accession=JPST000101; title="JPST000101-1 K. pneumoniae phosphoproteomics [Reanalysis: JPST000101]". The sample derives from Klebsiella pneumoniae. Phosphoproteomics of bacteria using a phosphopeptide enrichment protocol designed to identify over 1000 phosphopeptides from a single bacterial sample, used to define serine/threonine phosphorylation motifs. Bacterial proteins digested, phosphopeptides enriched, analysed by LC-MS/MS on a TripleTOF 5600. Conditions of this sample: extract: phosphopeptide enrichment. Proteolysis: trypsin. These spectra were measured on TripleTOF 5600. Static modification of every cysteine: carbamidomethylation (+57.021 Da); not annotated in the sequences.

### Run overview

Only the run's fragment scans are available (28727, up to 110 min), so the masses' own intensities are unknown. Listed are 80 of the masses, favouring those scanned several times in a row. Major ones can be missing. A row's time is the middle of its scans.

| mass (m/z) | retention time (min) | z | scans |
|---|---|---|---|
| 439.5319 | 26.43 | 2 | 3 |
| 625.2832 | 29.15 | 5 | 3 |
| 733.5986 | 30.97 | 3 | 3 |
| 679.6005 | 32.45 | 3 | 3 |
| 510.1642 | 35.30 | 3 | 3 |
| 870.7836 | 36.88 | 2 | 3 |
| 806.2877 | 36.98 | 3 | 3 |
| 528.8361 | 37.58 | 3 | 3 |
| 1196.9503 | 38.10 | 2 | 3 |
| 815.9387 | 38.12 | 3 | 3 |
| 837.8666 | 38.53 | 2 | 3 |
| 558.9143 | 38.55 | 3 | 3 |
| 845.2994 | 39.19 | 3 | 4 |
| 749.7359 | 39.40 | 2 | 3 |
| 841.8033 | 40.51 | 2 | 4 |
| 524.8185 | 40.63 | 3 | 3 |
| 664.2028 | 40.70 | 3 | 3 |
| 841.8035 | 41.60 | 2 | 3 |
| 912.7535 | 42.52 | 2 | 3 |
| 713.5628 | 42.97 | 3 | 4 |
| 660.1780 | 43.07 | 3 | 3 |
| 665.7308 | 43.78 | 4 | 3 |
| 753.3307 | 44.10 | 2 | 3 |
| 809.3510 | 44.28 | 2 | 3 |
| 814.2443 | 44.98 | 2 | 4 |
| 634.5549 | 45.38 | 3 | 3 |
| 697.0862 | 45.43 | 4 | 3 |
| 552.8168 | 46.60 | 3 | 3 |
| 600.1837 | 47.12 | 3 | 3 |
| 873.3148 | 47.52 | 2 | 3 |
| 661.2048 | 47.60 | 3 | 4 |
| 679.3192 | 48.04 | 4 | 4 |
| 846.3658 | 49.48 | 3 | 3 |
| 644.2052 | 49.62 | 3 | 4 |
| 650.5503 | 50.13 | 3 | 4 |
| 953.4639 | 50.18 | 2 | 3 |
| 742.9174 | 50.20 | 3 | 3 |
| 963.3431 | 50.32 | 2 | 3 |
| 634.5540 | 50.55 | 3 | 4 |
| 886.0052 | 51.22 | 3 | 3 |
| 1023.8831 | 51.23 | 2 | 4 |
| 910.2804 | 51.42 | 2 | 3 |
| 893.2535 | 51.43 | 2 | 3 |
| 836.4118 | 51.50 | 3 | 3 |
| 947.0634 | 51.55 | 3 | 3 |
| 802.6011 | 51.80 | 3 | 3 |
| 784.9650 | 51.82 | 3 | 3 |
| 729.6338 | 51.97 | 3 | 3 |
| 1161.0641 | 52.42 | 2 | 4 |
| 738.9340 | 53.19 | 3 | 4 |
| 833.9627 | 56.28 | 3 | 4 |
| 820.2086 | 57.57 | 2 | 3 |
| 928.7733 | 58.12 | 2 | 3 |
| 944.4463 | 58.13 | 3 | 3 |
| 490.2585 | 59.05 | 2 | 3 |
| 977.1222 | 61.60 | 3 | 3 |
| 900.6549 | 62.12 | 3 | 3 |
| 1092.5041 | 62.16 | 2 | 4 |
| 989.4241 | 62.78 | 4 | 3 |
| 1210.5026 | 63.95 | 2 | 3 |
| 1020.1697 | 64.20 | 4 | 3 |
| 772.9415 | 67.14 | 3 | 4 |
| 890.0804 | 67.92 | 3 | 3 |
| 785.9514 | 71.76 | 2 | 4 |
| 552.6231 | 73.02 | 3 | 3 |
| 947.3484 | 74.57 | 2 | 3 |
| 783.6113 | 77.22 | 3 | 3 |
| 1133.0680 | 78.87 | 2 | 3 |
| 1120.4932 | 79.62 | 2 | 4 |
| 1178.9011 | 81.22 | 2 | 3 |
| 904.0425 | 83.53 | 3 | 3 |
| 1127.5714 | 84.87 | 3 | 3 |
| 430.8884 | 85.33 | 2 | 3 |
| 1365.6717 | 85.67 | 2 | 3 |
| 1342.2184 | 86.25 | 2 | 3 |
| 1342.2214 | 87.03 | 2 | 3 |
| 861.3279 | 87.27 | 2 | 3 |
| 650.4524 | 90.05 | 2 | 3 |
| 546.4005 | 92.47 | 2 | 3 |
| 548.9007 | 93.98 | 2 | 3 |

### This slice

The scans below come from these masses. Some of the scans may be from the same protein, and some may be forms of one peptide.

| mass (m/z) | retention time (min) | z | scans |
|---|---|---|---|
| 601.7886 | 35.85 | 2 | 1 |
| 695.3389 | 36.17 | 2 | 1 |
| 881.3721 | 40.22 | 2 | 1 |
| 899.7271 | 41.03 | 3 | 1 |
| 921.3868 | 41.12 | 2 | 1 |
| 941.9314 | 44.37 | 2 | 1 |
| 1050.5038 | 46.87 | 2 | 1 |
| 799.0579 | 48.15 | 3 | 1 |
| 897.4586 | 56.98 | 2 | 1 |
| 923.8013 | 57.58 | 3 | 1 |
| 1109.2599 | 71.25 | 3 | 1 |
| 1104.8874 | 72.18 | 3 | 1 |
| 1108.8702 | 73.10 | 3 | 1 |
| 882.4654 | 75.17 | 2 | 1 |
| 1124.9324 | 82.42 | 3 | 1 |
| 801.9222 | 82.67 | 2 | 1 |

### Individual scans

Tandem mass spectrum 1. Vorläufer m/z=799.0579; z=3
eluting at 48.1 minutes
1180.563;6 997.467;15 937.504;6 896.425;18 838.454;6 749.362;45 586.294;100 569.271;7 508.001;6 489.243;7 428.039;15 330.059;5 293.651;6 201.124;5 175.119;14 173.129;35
Possible sequences:
1. SIGATTHIGVTASSDTFYPGQER (0.90)
Peak identities: y1 +R at 175.12, y4 +GQE at 489.24, y5 +P at 586.29, y5 2+ at 293.65, y6 +Y at 749.36, y7 +F at 896.43, y8 +T at 997.47, b2 +SI at 201.12, b9 at 838.45, b10 +V at 937.50, y5-NH3 at 569.27, a2 at 173.13

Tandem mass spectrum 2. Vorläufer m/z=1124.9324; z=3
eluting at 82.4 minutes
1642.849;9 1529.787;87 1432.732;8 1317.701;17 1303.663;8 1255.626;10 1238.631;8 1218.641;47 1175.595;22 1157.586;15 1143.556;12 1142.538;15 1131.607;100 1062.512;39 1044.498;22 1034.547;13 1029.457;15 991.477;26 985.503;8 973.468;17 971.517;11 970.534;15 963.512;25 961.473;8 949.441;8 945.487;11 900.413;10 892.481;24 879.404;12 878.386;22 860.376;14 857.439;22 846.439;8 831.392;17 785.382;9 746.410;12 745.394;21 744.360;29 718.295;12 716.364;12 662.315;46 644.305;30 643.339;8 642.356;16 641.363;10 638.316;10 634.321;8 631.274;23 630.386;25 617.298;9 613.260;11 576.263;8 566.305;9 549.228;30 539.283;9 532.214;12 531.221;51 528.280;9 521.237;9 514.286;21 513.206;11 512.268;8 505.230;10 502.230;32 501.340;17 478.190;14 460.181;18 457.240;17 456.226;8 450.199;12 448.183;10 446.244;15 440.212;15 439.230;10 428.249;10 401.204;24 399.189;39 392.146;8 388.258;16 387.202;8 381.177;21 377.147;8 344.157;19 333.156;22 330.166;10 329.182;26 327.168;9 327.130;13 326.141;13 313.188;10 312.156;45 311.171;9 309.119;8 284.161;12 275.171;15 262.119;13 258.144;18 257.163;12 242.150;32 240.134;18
Possible sequences:
1. TDGGFAITDIALQSQIVLPDVSPAAFDEIIQK (0.90)
Peak identities: y2 +QK at 275.17, y3 +I at 388.26, y4 +I at 501.34, y5 +E at 630.39, y7 +FD at 892.48, y8 +A at 963.51, y9 +A at 1034.55, y10 +P at 1131.61, y10 2+ at 566.31, y11 +S at 1218.64, y12 +V at 1317.70, y13 +D at 1432.73, y14 +P at 1529.79, y15 +L at 1642.85, b5 at 478.19, b6 +A at 549.23, b7 +I at 662.32, b9 +TD at 878.39, b10 +I at 991.48, b11 +A at 1062.51, b12 +L at 1175.60, b13 +Q at 1303.66, y2-H2O at 257.16, y2-NH3 at 258.14, y8-H2O at 945.49, b5-H2O at 460.18, b6-H2O at 531.22, b7-H2O at 644.31, b9-H2O at 860.38, b10-H2O at 973.47, b11-H2O at 1044.50, b12-H2O at 1157.59, a5 at 450.20, a6 at 521.24, a7 at 634.32, PAA internal at 240.13, LQ internal at 242.15, GGF internal at 262.12, VSP internal at 284.16, LQS-H2O internal at 311.17, PDV internal at 312.16, ALQ internal at 313.19, SPAA internal at 327.17, LQS internal at 329.18, ITD internal at 330.17, GGFA internal at 333.16, QSQ internal at 344.16, DGGF internal at 377.15, PAAF internal at 387.20, FDE internal at 392.15, PDVS internal at 399.19, AITD internal at 401.20, SQIV internal at 428.25, LQSQ internal at 457.24, PAAFD internal at 502.23, FDEI internal at 505.23, PAAFDE internal at 631.27

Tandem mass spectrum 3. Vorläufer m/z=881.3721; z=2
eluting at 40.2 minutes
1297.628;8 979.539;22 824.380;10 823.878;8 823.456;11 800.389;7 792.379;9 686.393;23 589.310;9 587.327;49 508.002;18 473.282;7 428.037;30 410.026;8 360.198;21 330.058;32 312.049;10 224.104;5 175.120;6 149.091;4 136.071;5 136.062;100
Possible sequences: unassigned

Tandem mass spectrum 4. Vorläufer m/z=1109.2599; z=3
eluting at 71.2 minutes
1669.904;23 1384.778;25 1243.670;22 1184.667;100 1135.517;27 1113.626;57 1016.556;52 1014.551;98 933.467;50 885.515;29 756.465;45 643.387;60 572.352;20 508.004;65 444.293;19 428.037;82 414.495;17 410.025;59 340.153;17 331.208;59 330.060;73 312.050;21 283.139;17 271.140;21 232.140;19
Possible sequences:
1. AELDGKPVIVCSTGIGGPSTSIAVEELAQLGVR at M+2 (0.90)
Peak identities: y3 +GVR at 331.21, y4 +L at 444.29, y5 +Q at 572.35, y6 +A at 643.39, y7 +L at 756.47, y8 +E at 885.52, y9 +E at 1014.55, y10 +V at 1113.63, y11 +A at 1184.67, y13 +SI at 1384.78, y16 +PST at 1669.90

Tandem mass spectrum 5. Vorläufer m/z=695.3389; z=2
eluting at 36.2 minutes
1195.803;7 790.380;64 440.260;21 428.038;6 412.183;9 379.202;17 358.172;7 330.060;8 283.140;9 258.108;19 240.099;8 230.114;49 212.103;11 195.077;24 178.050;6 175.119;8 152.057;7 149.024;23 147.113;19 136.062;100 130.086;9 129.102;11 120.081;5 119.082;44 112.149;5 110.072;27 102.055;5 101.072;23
Possible sequences:
1. TQQEIPNAETMK (0.90)
Peak identities: y1 +K at 147.11, y3 +TM at 379.20, y7 at 790.38, b2 +TQ at 230.11, b3 +Q at 358.17, y1-H2O at 129.10, y1-NH3 at 130.09, b2-H2O at 212.10, PNA internal at 283.14, PNAE internal at 412.18, Q immonium at 101.07, E immonium at 102.06

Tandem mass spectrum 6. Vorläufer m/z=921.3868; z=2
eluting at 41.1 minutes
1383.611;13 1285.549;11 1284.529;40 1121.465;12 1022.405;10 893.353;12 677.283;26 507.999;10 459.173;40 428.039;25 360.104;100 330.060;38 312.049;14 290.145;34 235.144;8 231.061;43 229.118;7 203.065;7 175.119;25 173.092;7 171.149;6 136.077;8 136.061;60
Possible sequences:
1. DDEVVYVETDNTGDDR (0.99)
Peak identities: y1 +R at 175.12, y2 +D at 290.15, y6 at 677.28, y8 +TD at 893.35, y9 +E at 1022.41, y10 +V at 1121.47, y11 +Y at 1284.53, y12 +V at 1383.61, b2 +DD at 231.06, b3 +E at 360.10, b4 +V at 459.17, a2 at 203.07, EV internal at 229.12, Y immonium at 136.08

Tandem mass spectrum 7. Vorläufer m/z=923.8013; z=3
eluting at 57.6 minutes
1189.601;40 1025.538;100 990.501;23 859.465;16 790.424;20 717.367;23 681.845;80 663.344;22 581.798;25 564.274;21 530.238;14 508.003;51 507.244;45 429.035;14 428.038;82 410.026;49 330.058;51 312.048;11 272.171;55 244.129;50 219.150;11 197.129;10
Possible sequences:
1. NLRPETVSQHAEAFAQAEGLLGSSEK (0.90)
Peak identities: y5 at 507.24, y8 +GLL at 790.42, y10 +AE at 990.50, y12 +AQ at 1189.60, b9 at 1025.54, b10 2+ +H at 581.80, b12 2+ +AE at 681.85, b13 2+ +A at 717.37

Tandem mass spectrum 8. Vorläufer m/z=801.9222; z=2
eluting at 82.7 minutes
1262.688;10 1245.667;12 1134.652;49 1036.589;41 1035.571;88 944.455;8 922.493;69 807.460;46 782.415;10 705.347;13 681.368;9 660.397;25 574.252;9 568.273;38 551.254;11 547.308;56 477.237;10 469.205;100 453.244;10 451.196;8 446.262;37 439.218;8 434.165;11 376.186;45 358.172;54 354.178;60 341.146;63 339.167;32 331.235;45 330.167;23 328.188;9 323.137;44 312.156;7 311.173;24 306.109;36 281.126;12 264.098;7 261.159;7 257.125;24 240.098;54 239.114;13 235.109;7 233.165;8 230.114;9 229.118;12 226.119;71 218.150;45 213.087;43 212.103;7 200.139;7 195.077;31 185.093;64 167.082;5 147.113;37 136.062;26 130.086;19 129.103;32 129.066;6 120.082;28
Possible sequences:
1. DPQQVLDFLTDLAK (0.99)
Peak identities: y1 +K at 147.11, y2 +A at 218.15, y3 +L at 331.24, y4 +D at 446.26, y5 +T at 547.31, y6 +L at 660.40, y7 +F at 807.46, y8 +D at 922.49, y9 +L at 1035.57, y10 +V at 1134.65, y11 +Q at 1262.69, b2 +DP at 213.09, b3 +Q at 341.15, b4 +Q at 469.21, b5 +V at 568.27, b6 +L at 681.37, y1-H2O at 129.10, y1-NH3 at 130.09, y2-H2O at 200.14, y11-NH3 at 1245.67, b2-H2O at 195.08, b3-H2O at 323.14, b4-H2O at 451.20, b5-NH3 at 551.25, a2 at 185.09, PQ internal at 226.12, LD internal at 229.12, FL-CO internal at 233.17, QQ internal at 257.13, FL internal at 261.16, LTD-H2O internal at 312.16, VLD internal at 328.19, LTD internal at 330.17, PQQ internal at 354.18, LDF internal at 376.19, PQQV internal at 453.24, DFLT internal at 477.24, F immonium at 120.08

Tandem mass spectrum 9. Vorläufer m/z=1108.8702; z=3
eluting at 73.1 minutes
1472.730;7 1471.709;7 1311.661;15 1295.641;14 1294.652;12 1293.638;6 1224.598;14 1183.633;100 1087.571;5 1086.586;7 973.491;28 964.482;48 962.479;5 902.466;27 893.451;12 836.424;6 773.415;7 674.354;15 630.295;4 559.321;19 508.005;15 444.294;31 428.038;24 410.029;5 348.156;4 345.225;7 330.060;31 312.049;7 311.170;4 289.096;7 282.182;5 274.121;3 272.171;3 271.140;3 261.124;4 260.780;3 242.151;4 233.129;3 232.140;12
Possible sequences:
1. AAVESAVAHGAPYSWENLCQPLAEVDDVLGR (0.99)
Peak identities: y2 +GR at 232.14, y3 +L at 345.23, y4 +V at 444.29, y5 +D at 559.32, y6 +D at 674.35, y7 +V at 773.42, y8 +E at 902.47, y9 +A at 973.49, y10 +L at 1086.59, y11 +P at 1183.63, y13 +CQ at 1471.71, b3 +AAV at 242.15, b9 at 836.42, b10 +G at 893.45, b11 +A at 964.48, b13 +PY at 1224.60, y12-NH3 at 1294.65, b14-H2O at 1293.64, PY-CO internal at 233.13, PY internal at 261.12, SW internal at 274.12, PLA internal at 282.18, CQ internal at 289.10, PYS internal at 348.16

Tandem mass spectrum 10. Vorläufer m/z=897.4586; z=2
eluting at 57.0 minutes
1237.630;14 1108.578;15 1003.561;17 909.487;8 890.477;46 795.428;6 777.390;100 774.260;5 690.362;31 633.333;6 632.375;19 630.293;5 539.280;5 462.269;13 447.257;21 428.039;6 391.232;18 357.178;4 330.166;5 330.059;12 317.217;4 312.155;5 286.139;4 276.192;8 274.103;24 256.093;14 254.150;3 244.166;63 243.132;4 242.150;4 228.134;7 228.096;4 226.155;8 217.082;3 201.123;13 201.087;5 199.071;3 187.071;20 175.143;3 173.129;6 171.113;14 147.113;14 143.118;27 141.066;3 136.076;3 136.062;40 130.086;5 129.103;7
Possible sequences:
1. AVGESLEAQNYGIAFPK (0.99)
Peak identities: y1 +K at 147.11, y2 +P at 244.17, y3 +F at 391.23, y4 +A at 462.27, y6 +GI at 632.38, y7 +Y at 795.43, y8 +N at 909.49, y10 +AQ at 1108.58, y11 +E at 1237.63, b2 +AV at 171.11, b3 +G at 228.13, b4 +E at 357.18, y1-H2O at 129.10, y1-NH3 at 130.09, y2-H2O at 226.16, b6-H2O at 539.28, a2 at 143.12, GIA internal at 242.15, GES-H2O internal at 256.09, GES internal at 274.10, VGE internal at 286.14, ESL-H2O internal at 312.16, ESL internal at 330.17, Y immonium at 136.08

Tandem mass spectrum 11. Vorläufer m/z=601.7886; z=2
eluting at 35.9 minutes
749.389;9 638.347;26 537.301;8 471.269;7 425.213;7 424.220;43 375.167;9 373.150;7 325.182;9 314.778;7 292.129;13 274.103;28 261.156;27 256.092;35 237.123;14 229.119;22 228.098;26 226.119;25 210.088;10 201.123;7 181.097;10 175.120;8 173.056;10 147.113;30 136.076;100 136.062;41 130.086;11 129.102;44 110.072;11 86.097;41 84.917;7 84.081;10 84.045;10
Possible sequences:
1. DGTYQTIYNK (0.99)
Peak identities: y1 +K at 147.11, y2 +N at 261.16, y3 +Y at 424.22, y4 +I at 537.30, y5 +T at 638.35, b2 +DG at 173.06, b3 +T at 274.10, y1-H2O at 129.10, y1-NH3 at 130.09, y6-NH3 at 749.39, b3-H2O at 256.09, YQ internal at 292.13, Q-NH3 immonium at 84.05, K-NH3 immonium at 84.08, L/I immonium at 86.10, Y immonium at 136.08

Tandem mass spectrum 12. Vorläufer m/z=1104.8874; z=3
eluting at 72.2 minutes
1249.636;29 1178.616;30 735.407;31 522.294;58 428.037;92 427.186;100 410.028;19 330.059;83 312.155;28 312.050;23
Possible sequences:
1. EIPVDDVALEQITHNNFQAGSEVANVFVEK (0.60)
Peak identities: y4 at 522.29, y6 +NV at 735.41, y11 at 1178.62, y12 +A at 1249.64, PVD internal at 312.16, PVDD internal at 427.19

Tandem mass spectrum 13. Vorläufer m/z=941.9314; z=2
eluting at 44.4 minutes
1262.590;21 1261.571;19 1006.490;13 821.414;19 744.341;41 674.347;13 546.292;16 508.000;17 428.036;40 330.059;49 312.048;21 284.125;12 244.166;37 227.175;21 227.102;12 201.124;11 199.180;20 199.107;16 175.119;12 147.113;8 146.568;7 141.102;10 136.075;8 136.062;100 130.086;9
Possible sequences:
1. IIAPEGS(ph)ENAFQTSNPK (0.99)
Peak identities: y1 +K at 147.11, y2 +P at 244.17, y5 +TSN at 546.29, y6 +Q at 674.35, y7 +F at 821.41, y9 +NA at 1006.49, b2 +II at 227.18, y1-NH3 at 130.09, y12-H3PO4 at 1261.57, y14-H3PO4 2+ at 744.34, a2 at 199.18, PEG internal at 284.13

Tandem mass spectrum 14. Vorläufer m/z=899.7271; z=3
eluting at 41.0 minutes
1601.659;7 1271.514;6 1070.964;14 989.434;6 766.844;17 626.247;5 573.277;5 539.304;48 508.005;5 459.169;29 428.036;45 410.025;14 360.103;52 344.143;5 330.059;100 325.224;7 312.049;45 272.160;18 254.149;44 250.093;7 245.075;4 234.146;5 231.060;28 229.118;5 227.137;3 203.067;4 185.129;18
Compared with scan 6, the neutral mass is about 855.40 Da heavier. Shared peaks include that scan's b2, b3 and b4.
Possible sequences:
1. DDEVVYVETDNTGDDRYGDHQVR (0.90)
Peak identities: y4 at 539.30, y9 2+ at 573.28, y13 2+ at 766.84, b2 +DD at 231.06, b3 +E at 360.10, b4 +V at 459.17, a2 at 203.07, DEV internal at 344.14

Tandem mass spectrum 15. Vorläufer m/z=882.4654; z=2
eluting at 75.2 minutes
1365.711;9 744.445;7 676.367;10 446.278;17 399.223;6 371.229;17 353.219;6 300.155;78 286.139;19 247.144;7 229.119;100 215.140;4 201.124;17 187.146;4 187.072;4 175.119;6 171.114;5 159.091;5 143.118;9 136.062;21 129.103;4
Possible sequences:
1. IDAVFGDTAVVTEWLK (0.90)
Peak identities: y3 +WLK at 446.28, y5 +TE at 676.37, y12 at 1365.71, b2 +ID at 229.12, b3 +A at 300.16, b4 +V at 399.22, y1-H2O at 129.10, a2 at 201.12, a4 at 371.23, AV-CO internal at 143.12, AV internal at 171.11, DA internal at 187.07, VF internal at 247.14, DAV internal at 286.14, W immonium at 159.09

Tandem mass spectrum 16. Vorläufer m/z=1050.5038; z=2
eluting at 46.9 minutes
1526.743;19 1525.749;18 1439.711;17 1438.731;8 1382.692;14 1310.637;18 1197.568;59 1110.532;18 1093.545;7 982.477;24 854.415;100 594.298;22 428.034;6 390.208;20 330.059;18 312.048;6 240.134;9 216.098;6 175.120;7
Possible sequences:
1. GTVSTESGALSQQPYGFNTR (0.99)
Peak identities: y1 +R at 175.12, y3 +NT at 390.21, y5 +GF at 594.30, y7 +PY at 854.42, y8 +Q at 982.48, y9 +Q at 1110.53, y10 +S at 1197.57, y11 +L at 1310.64, y13 +GA at 1438.73, y14 +S at 1525.75, b3-H2O at 240.13, SQ internal at 216.10, y14 isotope at 1526.74

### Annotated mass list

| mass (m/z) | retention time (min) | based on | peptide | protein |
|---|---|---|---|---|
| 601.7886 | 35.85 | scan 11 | DGTYQTIYNK | artI |
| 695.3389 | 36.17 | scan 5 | TQQEIPNAETMK | udp |
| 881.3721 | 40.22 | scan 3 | no label | - |
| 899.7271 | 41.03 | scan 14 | DDEVVYVETDNTGDDRYGDHQVR | Anaerobic dimethyl sulfoxide reductase subunit A (A0A447RHV2) |
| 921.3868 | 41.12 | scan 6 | DDEVVYVETDNTGDDR | Anaerobic dimethyl sulfoxide reductase subunit A (A0A447RHV2) |
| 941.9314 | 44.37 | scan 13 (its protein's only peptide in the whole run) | IIAPEGS(ph)ENAFQTSNPK | Glutamate synthase [NADPH] small chain (A0A6B2F1K7) (rests on one peptide) |
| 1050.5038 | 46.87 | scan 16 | GTVSTESGALSQQPYGFNTR | osmC |
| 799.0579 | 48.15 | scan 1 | SIGATTHIGVTASSDTFYPGQER | udp |
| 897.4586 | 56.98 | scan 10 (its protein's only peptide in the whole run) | AVGESLEAQNYGIAFPK | Glutamine ABC transporter substrate-binding protein GlnH (A0AB73VWS4) (rests on one peptide) |
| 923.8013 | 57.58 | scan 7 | NLRPETVSQHAEAFAQAEGLLGSSEK | ghrB |
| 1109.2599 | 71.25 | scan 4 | AELDGKPVIVCSTGIGGPSTSIAVEELAQLGVR at M+2 | udp |
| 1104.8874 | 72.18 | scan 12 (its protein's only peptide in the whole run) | EIPVDDVALEQITHNNFQAGSEVANVFVEK (uncertain) | D-ribose ABC transporter substrate-binding protein (A0AAW8A9M3), if the peptide is right (rests on one peptide) |
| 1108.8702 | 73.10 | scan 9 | AAVESAVAHGAPYSWENLCQPLAEVDDVLGR | prlC |
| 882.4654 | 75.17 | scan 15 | IDAVFGDTAVVTEWLK | artI |
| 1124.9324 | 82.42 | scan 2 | TDGGFAITDIALQSQIVLPDVSPAAFDEIIQK | osmC |
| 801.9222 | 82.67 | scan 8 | DPQQVLDFLTDLAK | prlC |

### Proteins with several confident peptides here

- Scans 1, 4 and 5: 3 peptides of Uridine phosphorylase (udp, A6TGL1). These scans cover residues 55-87, 146-168 and 224-235 of its 253 residues.
- Scans 2 and 16: 2 peptides of Osmotically inducible protein C (osmC, A0ABD7NVA1). These scans cover residues 20-39 and 89-120 of its 143 residues.
- Scans 6 and 14: 2 peptides of Anaerobic dimethyl sulfoxide reductase subunit A (dmsA_1, A0A447RHV2). These scans cover residues 119-141 of its 855 residues.
- Scans 8 and 9: 2 peptides of oligopeptidase A (prlC, A0A377YUV0). These scans cover residues 520-550 and 775-788 of its 1165 residues.
- Scans 11 and 15: 2 peptides of Arginine ABC transporter substrate-binding protein (artI, A0AB74GRN7). These scans cover residues 175-190 and 237-246 of its 250 residues.